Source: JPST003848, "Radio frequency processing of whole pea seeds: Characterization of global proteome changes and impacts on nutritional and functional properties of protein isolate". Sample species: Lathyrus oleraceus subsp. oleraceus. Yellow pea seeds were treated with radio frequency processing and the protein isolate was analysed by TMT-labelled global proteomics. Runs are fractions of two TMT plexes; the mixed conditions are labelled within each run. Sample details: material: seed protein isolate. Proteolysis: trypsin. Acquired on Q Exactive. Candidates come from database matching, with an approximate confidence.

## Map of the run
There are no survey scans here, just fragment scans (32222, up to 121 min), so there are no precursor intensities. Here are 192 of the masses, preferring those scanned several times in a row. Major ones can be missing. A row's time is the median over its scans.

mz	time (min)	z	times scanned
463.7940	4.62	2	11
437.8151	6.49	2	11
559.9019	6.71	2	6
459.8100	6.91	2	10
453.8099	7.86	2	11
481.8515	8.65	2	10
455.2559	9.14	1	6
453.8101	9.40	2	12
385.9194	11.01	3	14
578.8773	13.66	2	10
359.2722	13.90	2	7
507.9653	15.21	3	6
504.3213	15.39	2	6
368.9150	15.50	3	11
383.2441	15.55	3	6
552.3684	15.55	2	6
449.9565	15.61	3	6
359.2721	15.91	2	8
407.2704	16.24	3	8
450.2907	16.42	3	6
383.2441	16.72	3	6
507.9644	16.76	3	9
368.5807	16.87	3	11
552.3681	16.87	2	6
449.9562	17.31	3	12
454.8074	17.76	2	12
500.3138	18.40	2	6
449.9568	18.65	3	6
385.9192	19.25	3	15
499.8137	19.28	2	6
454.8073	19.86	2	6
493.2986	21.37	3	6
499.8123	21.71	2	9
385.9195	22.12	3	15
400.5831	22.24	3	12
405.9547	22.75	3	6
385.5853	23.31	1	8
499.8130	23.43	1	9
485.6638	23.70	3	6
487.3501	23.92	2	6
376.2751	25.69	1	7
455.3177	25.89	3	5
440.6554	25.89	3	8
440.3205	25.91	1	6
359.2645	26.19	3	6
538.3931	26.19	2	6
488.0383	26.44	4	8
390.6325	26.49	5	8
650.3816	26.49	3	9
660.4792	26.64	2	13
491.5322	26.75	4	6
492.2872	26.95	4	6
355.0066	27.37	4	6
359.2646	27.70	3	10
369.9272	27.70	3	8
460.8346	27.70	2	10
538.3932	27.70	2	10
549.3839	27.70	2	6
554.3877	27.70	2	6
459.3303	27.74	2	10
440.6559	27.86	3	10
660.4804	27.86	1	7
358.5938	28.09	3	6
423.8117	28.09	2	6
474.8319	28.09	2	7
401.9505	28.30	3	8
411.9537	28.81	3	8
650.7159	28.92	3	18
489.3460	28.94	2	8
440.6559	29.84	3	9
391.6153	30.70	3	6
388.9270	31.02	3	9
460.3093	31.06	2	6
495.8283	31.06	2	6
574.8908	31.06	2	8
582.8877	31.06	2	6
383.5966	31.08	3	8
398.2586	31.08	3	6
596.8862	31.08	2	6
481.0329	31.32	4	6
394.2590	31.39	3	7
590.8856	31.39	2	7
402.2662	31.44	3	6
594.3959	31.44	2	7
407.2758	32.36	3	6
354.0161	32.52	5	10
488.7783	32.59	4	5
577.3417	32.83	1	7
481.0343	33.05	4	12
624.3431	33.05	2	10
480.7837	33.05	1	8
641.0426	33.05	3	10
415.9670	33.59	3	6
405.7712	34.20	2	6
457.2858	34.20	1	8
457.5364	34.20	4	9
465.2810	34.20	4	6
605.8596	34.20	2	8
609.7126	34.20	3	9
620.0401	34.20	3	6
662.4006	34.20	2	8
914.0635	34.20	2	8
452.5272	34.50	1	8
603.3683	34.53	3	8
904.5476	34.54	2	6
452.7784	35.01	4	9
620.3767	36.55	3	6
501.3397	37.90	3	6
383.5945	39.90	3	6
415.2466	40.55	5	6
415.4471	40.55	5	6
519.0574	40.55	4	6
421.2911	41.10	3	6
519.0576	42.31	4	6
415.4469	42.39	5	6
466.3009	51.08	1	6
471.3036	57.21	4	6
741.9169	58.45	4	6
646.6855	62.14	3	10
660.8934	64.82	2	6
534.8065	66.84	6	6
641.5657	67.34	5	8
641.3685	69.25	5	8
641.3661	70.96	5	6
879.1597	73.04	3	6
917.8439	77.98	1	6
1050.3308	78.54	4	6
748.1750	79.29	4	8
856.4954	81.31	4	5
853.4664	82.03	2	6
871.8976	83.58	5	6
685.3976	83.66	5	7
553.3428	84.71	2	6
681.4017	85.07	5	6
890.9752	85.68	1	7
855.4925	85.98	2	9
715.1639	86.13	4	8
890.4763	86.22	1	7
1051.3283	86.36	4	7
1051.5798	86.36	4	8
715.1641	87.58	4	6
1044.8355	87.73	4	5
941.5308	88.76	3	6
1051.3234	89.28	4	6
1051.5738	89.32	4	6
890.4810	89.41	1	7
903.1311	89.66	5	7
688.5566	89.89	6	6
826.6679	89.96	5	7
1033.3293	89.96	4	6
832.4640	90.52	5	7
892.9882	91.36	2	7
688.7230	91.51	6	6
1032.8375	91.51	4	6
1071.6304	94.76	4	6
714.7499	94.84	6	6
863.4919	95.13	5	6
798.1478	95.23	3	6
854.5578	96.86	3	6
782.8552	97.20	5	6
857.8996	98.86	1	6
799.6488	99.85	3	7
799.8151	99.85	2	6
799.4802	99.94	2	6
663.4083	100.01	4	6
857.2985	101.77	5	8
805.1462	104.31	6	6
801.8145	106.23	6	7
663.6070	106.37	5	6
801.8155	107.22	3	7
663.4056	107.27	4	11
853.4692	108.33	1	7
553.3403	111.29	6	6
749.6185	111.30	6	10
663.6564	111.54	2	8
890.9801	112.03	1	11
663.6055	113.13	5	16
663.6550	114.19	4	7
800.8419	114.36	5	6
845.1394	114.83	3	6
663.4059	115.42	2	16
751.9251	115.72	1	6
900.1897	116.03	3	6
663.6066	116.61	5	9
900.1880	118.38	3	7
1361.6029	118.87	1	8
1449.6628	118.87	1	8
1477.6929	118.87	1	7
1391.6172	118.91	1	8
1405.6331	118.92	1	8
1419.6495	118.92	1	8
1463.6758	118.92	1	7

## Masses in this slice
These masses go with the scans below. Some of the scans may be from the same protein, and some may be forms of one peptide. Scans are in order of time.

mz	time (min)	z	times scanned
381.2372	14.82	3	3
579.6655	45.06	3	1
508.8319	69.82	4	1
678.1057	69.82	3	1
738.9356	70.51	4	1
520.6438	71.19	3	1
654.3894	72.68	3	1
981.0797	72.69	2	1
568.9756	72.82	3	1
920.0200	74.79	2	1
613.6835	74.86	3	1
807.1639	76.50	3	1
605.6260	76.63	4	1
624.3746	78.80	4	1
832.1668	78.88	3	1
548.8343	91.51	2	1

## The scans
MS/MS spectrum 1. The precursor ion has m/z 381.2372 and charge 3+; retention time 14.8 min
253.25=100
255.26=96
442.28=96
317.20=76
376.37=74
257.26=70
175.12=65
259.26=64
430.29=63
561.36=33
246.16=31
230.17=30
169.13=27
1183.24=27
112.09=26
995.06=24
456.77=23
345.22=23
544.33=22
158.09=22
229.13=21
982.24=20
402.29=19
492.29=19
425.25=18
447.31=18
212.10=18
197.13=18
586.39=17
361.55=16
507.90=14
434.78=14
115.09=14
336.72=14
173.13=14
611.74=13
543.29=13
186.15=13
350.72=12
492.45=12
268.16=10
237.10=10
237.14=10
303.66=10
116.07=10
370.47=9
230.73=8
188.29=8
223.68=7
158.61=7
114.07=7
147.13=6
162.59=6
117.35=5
Top candidate: [TMT6plex]-SLNRPVAR
Match probability: 0.99
Source protein: folate gamma-glutamyl hydrolase (KIW84_056597, A0A9D4X0Z7)
Fragment matches: 175.12 (y1 +R); 246.16 (y2 +A); 345.22 (y3 +V); 442.28 (y4 +P); 317.20 (b1 +[TMT6plex]-S); 430.29 (b2 +L); 544.33 (b3 +N); 350.72 (b4(2+) +R); 158.09 (y1-NH3); 229.13 (y2-NH3); 425.25 (y4-NH3); 402.29 (a2); 268.16 (internal PVA); 112.09 (immonium R-NH3); 230.17 (tag ion)

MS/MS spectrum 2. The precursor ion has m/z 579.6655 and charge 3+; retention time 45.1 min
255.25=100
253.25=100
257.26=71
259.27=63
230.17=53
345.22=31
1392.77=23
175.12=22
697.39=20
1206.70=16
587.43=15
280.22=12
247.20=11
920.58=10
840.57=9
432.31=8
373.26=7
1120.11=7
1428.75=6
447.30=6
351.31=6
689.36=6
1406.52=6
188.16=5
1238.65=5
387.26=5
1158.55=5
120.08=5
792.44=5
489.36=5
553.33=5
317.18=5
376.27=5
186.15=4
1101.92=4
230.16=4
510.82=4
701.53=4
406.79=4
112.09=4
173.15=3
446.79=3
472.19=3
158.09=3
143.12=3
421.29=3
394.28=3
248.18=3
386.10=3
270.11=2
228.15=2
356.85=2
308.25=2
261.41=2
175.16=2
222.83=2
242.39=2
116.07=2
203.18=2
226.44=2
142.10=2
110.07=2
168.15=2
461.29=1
Top candidate: [TMT6plex]-K[TMT6plex]WFQGTADAVR
Match probability: 0.99
Source protein: Glucose-1-phosphate adenylyltransferase (agpl1, Q43819)
Fragment matches: 175.12 (y1 +R); 345.22 (y3 +AV); 689.36 (y7); 587.43 (b1 +[TMT6plex]-K[TMT6plex]); 387.26 (b2(2+) +W); 920.58 (b3 +F); 553.33 (b5(2+) +QG); 1206.70 (b6 +T); 1392.77 (b8 +AD); 158.09 (y1-NH3); 112.09 (immonium R-NH3); 120.08 (immonium F); 230.17 (tag ion)

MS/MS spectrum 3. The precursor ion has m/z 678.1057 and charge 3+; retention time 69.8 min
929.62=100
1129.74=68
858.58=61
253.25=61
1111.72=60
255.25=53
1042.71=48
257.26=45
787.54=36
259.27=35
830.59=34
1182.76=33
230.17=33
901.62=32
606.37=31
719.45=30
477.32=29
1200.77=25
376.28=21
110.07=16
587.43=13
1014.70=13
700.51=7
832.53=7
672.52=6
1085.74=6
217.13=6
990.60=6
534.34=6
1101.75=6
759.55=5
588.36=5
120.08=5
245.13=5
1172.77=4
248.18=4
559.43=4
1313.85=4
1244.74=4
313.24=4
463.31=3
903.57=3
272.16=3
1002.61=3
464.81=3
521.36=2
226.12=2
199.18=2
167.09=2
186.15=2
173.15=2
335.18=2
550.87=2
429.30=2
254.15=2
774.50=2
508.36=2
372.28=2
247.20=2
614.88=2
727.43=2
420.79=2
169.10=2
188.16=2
Top candidate: [TMT6plex]-K[TMT6plex]LSAAISAIIETK[TMT6plex]
Match probability: 0.99
Source protein: Phenylpyruvate tautomerase (KIW84_076784, A0A9D5A2T7)
Fragment matches: 376.28 (y1 +K[TMT6plex]); 477.32 (y2 +T); 606.37 (y3 +E); 719.45 (y4 +I); 832.53 (y5 +I); 903.57 (y6 +A); 990.60 (y7 +S); 587.43 (b1 +[TMT6plex]-K[TMT6plex]); 700.51 (b2 +L); 787.54 (b3 +S); 858.58 (b4 +A); 929.62 (b5 +A); 1042.71 (b6 +I); 1129.74 (b7 +S); 1200.77 (b8 +A); 1313.85 (b9 +I); 588.36 (y3-H2O); 614.88 (y10-NH3(2+)); 420.79 (b4-H2O(2+)); 1111.72 (b7-H2O); 1182.76 (b8-H2O); 559.43 (a1); 672.52 (a2); 759.55 (a3); 830.59 (a4); 901.62 (a5); 1014.70 (a6); 254.15 (internal LSA-H2O); 272.16 (internal LSA); 230.17 (tag ion)

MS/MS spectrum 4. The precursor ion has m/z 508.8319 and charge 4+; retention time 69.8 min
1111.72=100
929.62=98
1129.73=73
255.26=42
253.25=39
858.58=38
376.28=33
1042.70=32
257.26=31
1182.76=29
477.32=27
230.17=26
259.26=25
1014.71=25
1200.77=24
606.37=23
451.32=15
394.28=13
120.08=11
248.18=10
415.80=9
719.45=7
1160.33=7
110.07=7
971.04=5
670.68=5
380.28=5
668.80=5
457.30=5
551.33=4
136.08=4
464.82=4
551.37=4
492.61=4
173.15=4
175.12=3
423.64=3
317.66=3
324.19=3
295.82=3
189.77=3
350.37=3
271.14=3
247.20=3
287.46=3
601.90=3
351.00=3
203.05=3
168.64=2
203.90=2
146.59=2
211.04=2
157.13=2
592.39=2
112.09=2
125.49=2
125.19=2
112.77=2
The same neutral mass as scan 3, at another charge and at about the same time. The peaks in common include that scan's b5, b6, b7, b8, y1, y2, y3 and y4.
Top candidate: [TMT6plex]-K[TMT6plex]LSAAISAIIETK[TMT6plex]
Match probability: 0.99
Source protein: Phenylpyruvate tautomerase (KIW84_076784, A0A9D5A2T7)
Fragment matches: 376.28 (y1 +K[TMT6plex]); 477.32 (y2 +T); 606.37 (y3 +E); 719.45 (y4 +I); 394.28 (b3(2+) +[TMT6plex]-K[TMT6plex]LS); 858.58 (b4 +A); 929.62 (b5 +A); 1042.70 (b6 +I); 1129.73 (b7 +S); 1200.77 (b8 +A); 1111.72 (b7-H2O); 1182.76 (b8-H2O); 1014.71 (a6); 230.17 (tag ion)

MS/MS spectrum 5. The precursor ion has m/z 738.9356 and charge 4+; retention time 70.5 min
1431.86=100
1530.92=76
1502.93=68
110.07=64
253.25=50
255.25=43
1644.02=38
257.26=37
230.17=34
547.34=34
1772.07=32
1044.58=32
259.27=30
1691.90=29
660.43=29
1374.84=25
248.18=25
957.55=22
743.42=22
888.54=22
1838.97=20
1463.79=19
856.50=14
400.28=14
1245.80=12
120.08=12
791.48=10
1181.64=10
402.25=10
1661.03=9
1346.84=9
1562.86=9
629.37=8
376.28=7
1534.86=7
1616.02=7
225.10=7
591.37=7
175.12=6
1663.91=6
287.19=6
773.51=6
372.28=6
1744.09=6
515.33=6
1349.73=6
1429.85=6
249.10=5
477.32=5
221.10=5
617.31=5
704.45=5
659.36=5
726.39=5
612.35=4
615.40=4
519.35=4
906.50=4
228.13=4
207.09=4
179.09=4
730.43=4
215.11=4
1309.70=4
Top candidate: [TMT6plex]-GLFIIDK[TMT6plex]EGVIQHSTINNLGIGR
Match probability: 0.99
Source protein: thioredoxin-dependent peroxiredoxin (KIW84_031243, A0A9D4XUG1)
Fragment matches: 175.12 (y1 +R); 402.25 (y4 +GIG); 515.33 (y5 +L); 629.37 (y6 +N); 743.42 (y7 +N); 856.50 (y8 +I); 957.55 (y9 +T); 1044.58 (y10 +S); 1181.64 (y11 +H); 1309.70 (y12 +Q); 287.19 (b1 +[TMT6plex]-G); 400.28 (b2 +L); 547.34 (b3 +F); 660.43 (b4 +I); 773.51 (b5 +I); 888.54 (b6 +D); 1245.80 (b7 +K[TMT6plex]); 1374.84 (b8 +E); 1431.86 (b9 +G); 1530.92 (b10 +V); 1644.02 (b11 +I); 1772.07 (b12 +Q); 215.11 (y2-NH3); 612.35 (y6-NH3); 726.39 (y7-NH3); 372.28 (a2); 519.35 (a3); 1346.84 (a8); 1502.93 (a10); 1616.02 (a11); 1744.09 (a12); 207.09 (internal HS-H2O); 225.10 (internal HS); 228.13 (internal IN); 659.36 (internal DK[TMT6plex]EG); 110.07 (immonium H); 120.08 (immonium F); 230.17 (tag ion)

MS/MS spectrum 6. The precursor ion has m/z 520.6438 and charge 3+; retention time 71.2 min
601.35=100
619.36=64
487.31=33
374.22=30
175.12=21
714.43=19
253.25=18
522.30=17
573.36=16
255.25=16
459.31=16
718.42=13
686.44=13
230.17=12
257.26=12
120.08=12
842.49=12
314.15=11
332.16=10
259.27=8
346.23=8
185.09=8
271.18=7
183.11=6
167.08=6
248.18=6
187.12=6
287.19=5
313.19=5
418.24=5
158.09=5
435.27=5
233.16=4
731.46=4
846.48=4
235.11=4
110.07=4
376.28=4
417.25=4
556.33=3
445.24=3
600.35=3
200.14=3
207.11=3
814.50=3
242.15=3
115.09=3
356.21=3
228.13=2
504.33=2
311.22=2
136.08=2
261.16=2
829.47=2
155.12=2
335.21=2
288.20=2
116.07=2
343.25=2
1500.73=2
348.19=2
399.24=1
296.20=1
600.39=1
Top candidate: [TMT6plex]-GSLNLQVPSFLR
Match probability: 0.99
Source protein: Glucose-1-phosphate adenylyltransferase (agpl1, Q43819)
Fragment matches: 175.12 (y1 +R); 288.20 (y2 +L); 435.27 (y3 +F); 522.30 (y4 +S); 619.36 (y5 +P); 718.42 (y6 +V); 846.48 (y7 +Q); 287.19 (b1 +[TMT6plex]-G); 374.22 (b2 +S); 487.31 (b3 +L); 601.35 (b4 +N); 714.43 (b5 +L); 842.49 (b6 +Q); 158.09 (y1-NH3); 271.18 (y2-NH3); 418.24 (y3-NH3); 356.21 (b2-H2O); 346.23 (a2); 459.31 (a3); 573.36 (a4); 686.44 (a5); 814.50 (a6); 167.08 (internal PS-H2O); 185.09 (internal PS); 200.14 (internal LN-CO); 207.11 (internal SF-CO); 228.13 (internal LN); 233.16 (internal FL-CO); 235.11 (internal SF); 242.15 (internal LQ); 261.16 (internal FL); 314.15 (internal PSF-H2O); 332.16 (internal PSF); 348.19 (internal SFL); 445.24 (internal PSFL); 120.08 (immonium F); 230.17 (tag ion)

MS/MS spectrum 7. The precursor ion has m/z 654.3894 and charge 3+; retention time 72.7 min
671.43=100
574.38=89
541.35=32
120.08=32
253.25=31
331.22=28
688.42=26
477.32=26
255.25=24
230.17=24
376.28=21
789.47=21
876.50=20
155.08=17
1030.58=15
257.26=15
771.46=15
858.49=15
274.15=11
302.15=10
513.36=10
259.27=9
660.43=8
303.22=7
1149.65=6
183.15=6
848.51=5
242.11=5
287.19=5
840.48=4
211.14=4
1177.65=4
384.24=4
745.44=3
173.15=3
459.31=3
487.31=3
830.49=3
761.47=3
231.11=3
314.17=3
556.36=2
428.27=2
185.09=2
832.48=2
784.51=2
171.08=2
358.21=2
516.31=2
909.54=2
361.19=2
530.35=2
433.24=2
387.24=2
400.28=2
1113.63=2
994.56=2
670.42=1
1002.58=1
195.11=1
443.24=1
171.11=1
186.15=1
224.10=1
Top candidate: [TMT6plex]-TPIFTSPGFLPPTK[TMT6plex]
Match probability: 0.99
Source protein: Glucose-1-phosphate adenylyltransferase (agpl1, Q43819)
Fragment matches: 376.28 (y1 +K[TMT6plex]); 477.32 (y2 +T); 574.38 (y3 +P); 671.43 (y4 +P); 784.51 (y5 +L); 331.22 (b1 +[TMT6plex]-T); 428.27 (b2 +P); 541.35 (b3 +I); 688.42 (b4 +F); 789.47 (b5 +T); 876.50 (b6 +S); 1030.58 (b8 +PG); 1177.65 (b9 +F); 459.31 (y2-H2O); 556.36 (y3-H2O); 384.24 (y5-NH3(2+)); 771.46 (b5-H2O); 858.49 (b6-H2O); 303.22 (a1); 400.28 (a2); 513.36 (a3); 660.43 (a4); 761.47 (a5); 848.51 (a6); 1002.58 (a8); 1149.65 (a9); 155.08 (internal PG); 183.15 (internal PI-CO); 185.09 (internal SP); 195.11 (internal PP); 211.14 (internal PI); 224.10 (internal SPG-H2O); 242.11 (internal SPG); 302.15 (internal PGF); 358.21 (internal PIF); 120.08 (immonium F); 230.17 (tag ion)

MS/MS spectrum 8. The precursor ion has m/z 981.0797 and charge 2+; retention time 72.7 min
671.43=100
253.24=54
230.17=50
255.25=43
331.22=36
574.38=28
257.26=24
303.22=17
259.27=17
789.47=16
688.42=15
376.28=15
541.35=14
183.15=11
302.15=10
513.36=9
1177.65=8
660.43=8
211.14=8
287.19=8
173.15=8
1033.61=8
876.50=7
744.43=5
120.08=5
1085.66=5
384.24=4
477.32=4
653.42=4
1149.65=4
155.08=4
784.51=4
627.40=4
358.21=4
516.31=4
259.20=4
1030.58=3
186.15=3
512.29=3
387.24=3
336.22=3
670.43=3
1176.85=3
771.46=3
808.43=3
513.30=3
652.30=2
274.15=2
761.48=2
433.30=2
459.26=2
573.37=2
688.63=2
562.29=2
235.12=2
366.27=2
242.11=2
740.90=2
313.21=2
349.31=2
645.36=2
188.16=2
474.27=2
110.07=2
The same neutral mass as scan 7, in a different charge state and at about the same time. The peaks in common include that scan's b6, b8, b9, y1, y2, y3, y4 and y5.
Top candidate: [TMT6plex]-TPIFTSPGFLPPTK[TMT6plex]
Match probability: 0.99
Source protein: Glucose-1-phosphate adenylyltransferase (agpl1, Q43819)
Fragment matches: 376.28 (y1 +K[TMT6plex]); 477.32 (y2 +T); 574.38 (y3 +P); 671.43 (y4 +P); 784.51 (y5 +L); 1085.66 (y8 +PGF); 331.22 (b1 +[TMT6plex]-T); 541.35 (b3 +PI); 688.42 (b4 +F); 789.47 (b5 +T); 876.50 (b6 +S); 1030.58 (b8 +PG); 1177.65 (b9 +F); 653.42 (y4-H2O); 771.46 (b5-H2O); 303.22 (a1); 513.36 (a3); 660.43 (a4); 761.48 (a5); 1149.65 (a9); 155.08 (internal PG); 183.15 (internal PI-CO); 211.14 (internal PI); 242.11 (internal SPG); 302.15 (internal PGF); 358.21 (internal PIF); 459.26 (internal PIFT); 512.29 (internal PGFLP); 120.08 (immonium F); 230.17 (tag ion)

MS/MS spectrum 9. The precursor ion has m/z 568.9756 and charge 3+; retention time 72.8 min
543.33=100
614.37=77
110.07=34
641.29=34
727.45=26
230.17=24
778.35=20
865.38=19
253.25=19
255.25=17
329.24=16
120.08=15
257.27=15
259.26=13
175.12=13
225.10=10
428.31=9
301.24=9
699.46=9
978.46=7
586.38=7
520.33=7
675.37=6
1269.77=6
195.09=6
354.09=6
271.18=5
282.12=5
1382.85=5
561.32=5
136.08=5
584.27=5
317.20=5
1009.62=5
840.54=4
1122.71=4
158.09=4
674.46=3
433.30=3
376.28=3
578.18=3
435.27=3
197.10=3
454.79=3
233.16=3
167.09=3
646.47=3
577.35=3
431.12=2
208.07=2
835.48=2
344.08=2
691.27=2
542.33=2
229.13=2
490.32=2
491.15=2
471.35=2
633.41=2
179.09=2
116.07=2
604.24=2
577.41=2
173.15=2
Top candidate: [+229.1629]-VVDAIISHGC[+45.9877]FLR
Match probability: 0.90
Source protein: Glucose-1-phosphate adenylyltransferase (agpl1, Q43819)
Fragment matches: 175.12 (y1 +R); 435.27 (y3 +FL); 584.27 (y4 +C[+45.9877]); 641.29 (y5 +G); 778.35 (y6 +H); 865.38 (y7 +S); 978.46 (y8 +I); 329.24 (b1 +[+229.1629]-V); 428.31 (b2 +V); 543.33 (b3 +D); 614.37 (b4 +A); 727.45 (b5 +I); 840.54 (b6 +I); 158.09 (y1-NH3); 271.18 (y2-NH3); 301.24 (a1); 586.38 (a4); 699.46 (a5); 167.09 (internal HG-CO); 195.09 (internal HG); 197.10 (internal SH-CO); 225.10 (internal SH); 282.12 (internal SHG); 344.08 (internal HGC[+45.9877]); 354.09 (internal GC[+45.9877]F); 431.12 (internal SHGC[+45.9877]); 491.15 (internal HGC[+45.9877]F); 110.07 (immonium H); 120.08 (immonium F); 230.17 (tag ion)

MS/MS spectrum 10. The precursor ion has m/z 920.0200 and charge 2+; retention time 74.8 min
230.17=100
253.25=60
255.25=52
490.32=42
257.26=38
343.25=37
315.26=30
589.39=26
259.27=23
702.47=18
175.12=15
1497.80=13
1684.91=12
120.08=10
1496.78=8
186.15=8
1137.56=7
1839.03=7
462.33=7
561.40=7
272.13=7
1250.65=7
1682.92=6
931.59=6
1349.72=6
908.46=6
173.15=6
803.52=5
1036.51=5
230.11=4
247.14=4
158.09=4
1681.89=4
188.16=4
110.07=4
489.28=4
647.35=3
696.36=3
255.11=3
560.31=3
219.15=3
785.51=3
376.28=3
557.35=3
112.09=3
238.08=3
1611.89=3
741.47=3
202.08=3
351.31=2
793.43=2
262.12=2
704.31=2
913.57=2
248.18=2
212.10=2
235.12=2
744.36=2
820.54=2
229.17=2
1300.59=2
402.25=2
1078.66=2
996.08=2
Top candidate: [TMT6plex]-IFVLTQFNSASLNR
Match probability: 0.99
Source protein: Glucose-1-phosphate adenylyltransferase (agpl1, Q43819)
Fragment matches: 175.12 (y1 +R); 402.25 (y3 +LN); 489.28 (y4 +S); 560.31 (y5 +A); 647.35 (y6 +S); 908.46 (y8 +FN); 1036.51 (y9 +Q); 1137.56 (y10 +T); 1250.65 (y11 +L); 1349.72 (y12 +V); 1496.78 (y13 +F); 343.25 (b1 +[TMT6plex]-I); 490.32 (b2 +F); 589.39 (b3 +V); 702.47 (b4 +L); 803.52 (b5 +T); 931.59 (b6 +Q); 1078.66 (b7 +F); 158.09 (y1-NH3); 272.13 (y2-NH3); 744.36 (y7-NH3); 785.51 (b5-H2O); 913.57 (b6-H2O); 315.26 (a1); 462.33 (a2); 561.40 (a3); 1839.03 (precursor); 202.08 (internal NS); 212.10 (internal TQ-H2O); 219.15 (internal FV-CO); 230.11 (internal TQ); 247.14 (internal FV); 262.12 (internal FN); 112.09 (immonium R-NH3); 120.08 (immonium F); 230.17 (tag ion)

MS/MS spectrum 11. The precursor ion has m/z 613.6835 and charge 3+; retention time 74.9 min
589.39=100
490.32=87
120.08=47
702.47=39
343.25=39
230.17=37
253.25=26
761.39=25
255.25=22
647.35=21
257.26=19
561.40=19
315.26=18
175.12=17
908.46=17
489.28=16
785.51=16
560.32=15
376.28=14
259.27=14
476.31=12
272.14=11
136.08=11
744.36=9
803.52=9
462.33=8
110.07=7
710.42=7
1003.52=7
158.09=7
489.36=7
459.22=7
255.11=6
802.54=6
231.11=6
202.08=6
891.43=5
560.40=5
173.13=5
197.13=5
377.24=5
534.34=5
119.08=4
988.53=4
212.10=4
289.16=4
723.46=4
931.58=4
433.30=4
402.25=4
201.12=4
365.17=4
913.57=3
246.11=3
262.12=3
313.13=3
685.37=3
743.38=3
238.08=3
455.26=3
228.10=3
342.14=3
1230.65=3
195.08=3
Same neutral mass as scan 10, in a different charge state and at about the same time. The peaks in common include scan 10's b5, b6, y1, y3, y4, y5, y6 and y8.
Top candidate: [TMT6plex]-IFVLTQFNSASLNR
Match probability: 0.99
Source protein: Glucose-1-phosphate adenylyltransferase (agpl1, Q43819)
Fragment matches: 175.12 (y1 +R); 289.16 (y2 +N); 402.25 (y3 +L); 489.28 (y4 +S); 560.32 (y5 +A); 647.35 (y6 +S); 761.39 (y7 +N); 908.46 (y8 +F); 343.25 (b1 +[TMT6plex]-I); 490.32 (b2 +F); 589.39 (b3 +V); 702.47 (b4 +L); 803.52 (b5 +T); 931.58 (b6 +Q); 158.09 (y1-NH3); 272.14 (y2-NH3); 743.38 (y7-H2O); 744.36 (y7-NH3); 891.43 (y8-NH3); 785.51 (b5-H2O); 913.57 (b6-H2O); 315.26 (a1); 462.33 (a2); 561.40 (a3); 173.13 (internal SL-CO); 201.12 (internal SL); 202.08 (internal NS); 228.10 (internal SAS-H2O); 246.11 (internal SAS); 262.12 (internal FN); 120.08 (immonium F); 230.17 (tag ion)

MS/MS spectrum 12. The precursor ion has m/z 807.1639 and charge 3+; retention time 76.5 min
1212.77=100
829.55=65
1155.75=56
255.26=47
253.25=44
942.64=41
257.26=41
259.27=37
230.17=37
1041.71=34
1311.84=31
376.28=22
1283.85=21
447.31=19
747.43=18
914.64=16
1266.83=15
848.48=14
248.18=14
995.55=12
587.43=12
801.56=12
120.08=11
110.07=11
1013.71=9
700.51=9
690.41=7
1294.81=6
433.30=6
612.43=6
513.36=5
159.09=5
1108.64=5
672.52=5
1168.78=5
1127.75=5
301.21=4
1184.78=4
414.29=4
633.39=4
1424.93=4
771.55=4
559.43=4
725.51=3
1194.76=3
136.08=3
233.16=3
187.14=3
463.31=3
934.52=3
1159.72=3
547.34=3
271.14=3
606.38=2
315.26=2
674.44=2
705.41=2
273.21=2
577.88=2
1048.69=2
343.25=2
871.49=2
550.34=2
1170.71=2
Top candidate: [TMT6plex]-K[TMT6plex]LELVNGVLFTGGWAK[TMT6plex]
Match probability: 0.99
Source protein: folate gamma-glutamyl hydrolase (KIW84_056597, A0A9D4X0Z7)
Fragment matches: 376.28 (y1 +K[TMT6plex]); 447.31 (y2 +A); 633.39 (y3 +W); 690.41 (y4 +G); 747.43 (y5 +G); 848.48 (y6 +T); 995.55 (y7 +F); 1108.64 (y8 +L); 587.43 (b1 +[TMT6plex]-K[TMT6plex]); 700.51 (b2 +L); 829.55 (b3 +E); 942.64 (b4 +L); 1041.71 (b5 +V); 1155.75 (b6 +N); 1212.77 (b7 +G); 1311.84 (b8 +V); 1424.93 (b9 +L); 463.31 (b4-NH3(2+)); 1194.76 (b7-H2O); 1294.81 (b8-NH3); 559.43 (a1); 672.52 (a2); 801.56 (a3); 914.64 (a4); 1013.71 (a5); 1127.75 (a6); 1184.78 (a7); 1283.85 (a8); 271.14 (internal VNG); 120.08 (immonium F); 159.09 (immonium W); 230.17 (tag ion)

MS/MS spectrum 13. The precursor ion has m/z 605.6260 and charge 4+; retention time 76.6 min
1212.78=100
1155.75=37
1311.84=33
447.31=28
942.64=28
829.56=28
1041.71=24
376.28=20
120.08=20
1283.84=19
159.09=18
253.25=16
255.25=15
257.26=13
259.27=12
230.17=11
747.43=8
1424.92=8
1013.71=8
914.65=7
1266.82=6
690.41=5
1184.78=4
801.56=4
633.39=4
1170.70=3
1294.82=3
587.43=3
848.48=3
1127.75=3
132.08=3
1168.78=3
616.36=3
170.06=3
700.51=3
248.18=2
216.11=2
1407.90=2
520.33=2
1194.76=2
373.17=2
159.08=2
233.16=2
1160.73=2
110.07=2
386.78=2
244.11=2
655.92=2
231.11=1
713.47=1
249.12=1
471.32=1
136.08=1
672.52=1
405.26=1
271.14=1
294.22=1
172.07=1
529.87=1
The same neutral mass as scan 12, in a different charge state and at about the same time. The peaks in common include that scan's b8, b9, y1, y2, y3, y4, y5 and y6.
Top candidate: [TMT6plex]-K[TMT6plex]LELVNGVLFTGGWAK[TMT6plex]
Match probability: 0.99
Source protein: folate gamma-glutamyl hydrolase (KIW84_056597, A0A9D4X0Z7)
Fragment matches: 376.28 (y1 +K[TMT6plex]); 447.31 (y2 +A); 633.39 (y3 +W); 690.41 (y4 +G); 747.43 (y5 +G); 848.48 (y6 +T); 587.43 (b1 +[TMT6plex]-K[TMT6plex]); 294.22 (b1(2+)); 700.51 (b2 +L); 829.56 (b3 +E); 942.64 (b4 +L); 1041.71 (b5 +V); 1155.75 (b6 +N); 1212.78 (b7 +G); 1311.84 (b8 +V); 1424.92 (b9 +L); 616.36 (y3-NH3); 1194.76 (b7-H2O); 1294.82 (b8-NH3); 1407.90 (b9-NH3); 672.52 (a2); 801.56 (a3); 914.65 (a4); 1013.71 (a5); 1127.75 (a6); 1184.78 (a7); 1283.84 (a8); 159.08 (internal TG); 172.07 (internal NG); 216.11 (internal GW-CO); 231.11 (internal FT-H2O); 244.11 (internal GW); 249.12 (internal FT); 271.14 (internal VNG); 120.08 (immonium F); 159.09 (immonium W); 230.17 (tag ion)

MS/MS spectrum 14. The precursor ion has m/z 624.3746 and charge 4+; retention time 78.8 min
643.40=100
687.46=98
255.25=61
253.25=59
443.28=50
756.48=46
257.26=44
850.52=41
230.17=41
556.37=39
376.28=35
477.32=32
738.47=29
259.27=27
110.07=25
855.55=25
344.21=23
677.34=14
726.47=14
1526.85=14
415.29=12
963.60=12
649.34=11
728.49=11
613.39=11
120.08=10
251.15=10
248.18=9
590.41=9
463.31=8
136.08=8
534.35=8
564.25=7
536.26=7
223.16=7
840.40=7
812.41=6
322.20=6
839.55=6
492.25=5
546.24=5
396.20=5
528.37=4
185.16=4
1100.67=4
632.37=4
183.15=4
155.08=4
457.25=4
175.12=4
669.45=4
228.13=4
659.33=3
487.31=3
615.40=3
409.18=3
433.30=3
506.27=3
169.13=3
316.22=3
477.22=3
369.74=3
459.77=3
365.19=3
Top candidate: [TMT6plex]-NVISIVLGGGPGTHLYPLTK[TMT6plex]
Match probability: 0.99
Source protein: Glucose-1-phosphate adenylyltransferase (agpl1, Q43819)
Fragment matches: 376.28 (y1 +K[TMT6plex]); 477.32 (y2 +T); 590.41 (y3 +L); 687.46 (y4 +P); 850.52 (y5 +Y); 963.60 (y6 +L); 1100.67 (y7 +H); 1526.85 (y13); 344.21 (b1 +[TMT6plex]-N); 443.28 (b2 +V); 556.37 (b3 +I); 643.40 (b4 +S); 756.48 (b5 +I); 855.55 (b6 +V); 669.45 (y4-H2O); 738.47 (b5-H2O); 316.22 (a1); 415.29 (a2); 528.37 (a3); 615.40 (a4); 728.49 (a5); 155.08 (internal GP); 223.16 (internal HL-CO); 228.13 (internal LGG); 251.15 (internal HL); 506.27 (internal PGTHL); 110.07 (immonium H); 136.08 (immonium Y); 230.17 (tag ion)

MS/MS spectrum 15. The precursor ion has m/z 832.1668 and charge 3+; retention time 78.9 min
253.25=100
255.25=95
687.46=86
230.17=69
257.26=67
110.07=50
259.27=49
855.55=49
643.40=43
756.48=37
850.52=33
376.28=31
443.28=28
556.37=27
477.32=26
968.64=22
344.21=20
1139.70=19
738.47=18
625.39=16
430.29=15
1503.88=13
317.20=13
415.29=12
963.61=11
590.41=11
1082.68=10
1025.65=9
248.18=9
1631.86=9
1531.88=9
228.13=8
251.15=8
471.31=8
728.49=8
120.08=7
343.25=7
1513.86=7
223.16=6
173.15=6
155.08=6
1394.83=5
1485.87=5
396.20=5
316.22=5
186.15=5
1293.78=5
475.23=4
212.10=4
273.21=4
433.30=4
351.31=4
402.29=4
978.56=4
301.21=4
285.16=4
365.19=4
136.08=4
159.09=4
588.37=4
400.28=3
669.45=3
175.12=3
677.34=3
Same neutral mass as scan 14, at another charge and at about the same time. The peaks in common include that scan's b5, b6, y1, y2, y3, y4, y5 and y6.
Top candidate: [TMT6plex]-NVISIVLGGGPGTHLYPLTK[TMT6plex]
Match probability: 0.99
Source protein: Glucose-1-phosphate adenylyltransferase (agpl1, Q43819)
Fragment matches: 376.28 (y1 +K[TMT6plex]); 477.32 (y2 +T); 590.41 (y3 +L); 687.46 (y4 +P); 850.52 (y5 +Y); 963.61 (y6 +L); 344.21 (b1 +[TMT6plex]-N); 443.28 (b2 +V); 556.37 (b3 +I); 643.40 (b4 +S); 756.48 (b5 +I); 855.55 (b6 +V); 968.64 (b7 +L); 1025.65 (b8 +G); 1082.68 (b9 +G); 1139.70 (b10 +G); 1293.78 (b12 +PG); 1394.83 (b13 +T); 1531.88 (b14 +H); 669.45 (y4-H2O); 625.39 (b4-H2O); 738.47 (b5-H2O); 1513.86 (b14-H2O); 316.22 (a1); 415.29 (a2); 728.49 (a5); 1503.88 (a14); 155.08 (internal GP); 212.10 (internal GGP); 223.16 (internal HL-CO); 228.13 (internal LGG); 251.15 (internal HL); 285.16 (internal LGGG); 110.07 (immonium H); 136.08 (immonium Y); 230.17 (tag ion)

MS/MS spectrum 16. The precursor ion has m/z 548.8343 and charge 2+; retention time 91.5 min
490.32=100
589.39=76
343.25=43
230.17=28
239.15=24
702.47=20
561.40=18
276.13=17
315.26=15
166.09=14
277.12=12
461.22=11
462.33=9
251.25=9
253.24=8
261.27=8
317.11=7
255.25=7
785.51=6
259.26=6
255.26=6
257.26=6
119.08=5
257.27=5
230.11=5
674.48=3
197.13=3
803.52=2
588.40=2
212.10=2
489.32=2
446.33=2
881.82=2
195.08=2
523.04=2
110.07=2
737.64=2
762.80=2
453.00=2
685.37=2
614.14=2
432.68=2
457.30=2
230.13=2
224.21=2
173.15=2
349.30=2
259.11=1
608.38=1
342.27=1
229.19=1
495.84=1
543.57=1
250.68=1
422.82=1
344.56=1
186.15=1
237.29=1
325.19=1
Relative to scan 10, the neutral mass is about 742.37 Da lighter. The peaks in common include that scan's b1, b2, b3, b4 and b5. Shifted by that mass: that scan's y8 to 166.09 (y1 here).
Top candidate: [TMT6plex]-IFVLTQF
Match probability: 0.98
Source protein: Glucose-1-phosphate adenylyltransferase (agpl1, Q43819)
Fragment matches: 166.09 (y1 +F); 343.25 (b1 +[TMT6plex]-I); 490.32 (b2 +F); 589.39 (b3 +V); 702.47 (b4 +L); 803.52 (b5 +T); 276.13 (y2-H2O); 277.12 (y2-NH3); 785.51 (b5-H2O); 315.26 (a1); 462.33 (a2); 561.40 (a3); 674.48 (a4); 212.10 (internal TQ-H2O); 230.11 (internal TQ); 230.17 (tag ion)

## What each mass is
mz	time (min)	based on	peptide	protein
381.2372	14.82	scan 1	[TMT6plex]-SLNRPVAR	folate gamma-glutamyl hydrolase (A0A9D4X0Z7)
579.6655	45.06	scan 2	[TMT6plex]-K[TMT6plex]WFQGTADAVR	agpl1
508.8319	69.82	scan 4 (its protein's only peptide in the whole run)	[TMT6plex]-K[TMT6plex]LSAAISAIIETK[TMT6plex]	Phenylpyruvate tautomerase (A0A9D5A2T7) (rests on one peptide)
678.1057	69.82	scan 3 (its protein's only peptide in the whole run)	[TMT6plex]-K[TMT6plex]LSAAISAIIETK[TMT6plex]	Phenylpyruvate tautomerase (A0A9D5A2T7) (rests on one peptide)
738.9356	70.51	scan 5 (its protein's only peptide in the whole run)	[TMT6plex]-GLFIIDK[TMT6plex]EGVIQHSTINNLGIGR	thioredoxin-dependent peroxiredoxin (A0A9D4XUG1) (rests on one peptide)
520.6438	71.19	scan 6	[TMT6plex]-GSLNLQVPSFLR	agpl1
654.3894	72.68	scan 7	[TMT6plex]-TPIFTSPGFLPPTK[TMT6plex]	agpl1
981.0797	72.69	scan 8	[TMT6plex]-TPIFTSPGFLPPTK[TMT6plex]	agpl1
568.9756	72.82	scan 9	[+229.1629]-VVDAIISHGC[+45.9877]FLR	agpl1
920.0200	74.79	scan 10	[TMT6plex]-IFVLTQFNSASLNR	agpl1
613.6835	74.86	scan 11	[TMT6plex]-IFVLTQFNSASLNR	agpl1
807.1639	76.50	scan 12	[TMT6plex]-K[TMT6plex]LELVNGVLFTGGWAK[TMT6plex]	folate gamma-glutamyl hydrolase (A0A9D4X0Z7)
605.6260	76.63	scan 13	[TMT6plex]-K[TMT6plex]LELVNGVLFTGGWAK[TMT6plex]	folate gamma-glutamyl hydrolase (A0A9D4X0Z7)
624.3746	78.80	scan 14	[TMT6plex]-NVISIVLGGGPGTHLYPLTK[TMT6plex]	agpl1
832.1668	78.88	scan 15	[TMT6plex]-NVISIVLGGGPGTHLYPLTK[TMT6plex]	agpl1
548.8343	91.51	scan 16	[TMT6plex]-IFVLTQF	agpl1

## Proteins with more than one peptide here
- Scans 1, 12 and 13: 2 peptides of folate gamma-glutamyl hydrolase (KIW84_056597, A0A9D4X0Z7). These scans cover residues 103-118 and 299-306 of its 335 residues.
- Scans 2, 6, 7, 8, 9, 10, 11, 14, 15 and 16: 7 peptides of Glucose-1-phosphate adenylyltransferase (agpl1, Q43819). These scans cover residues 59-70, 77-96, 127-140, 173-183, 368-381 and 387-399 of its 510 residues.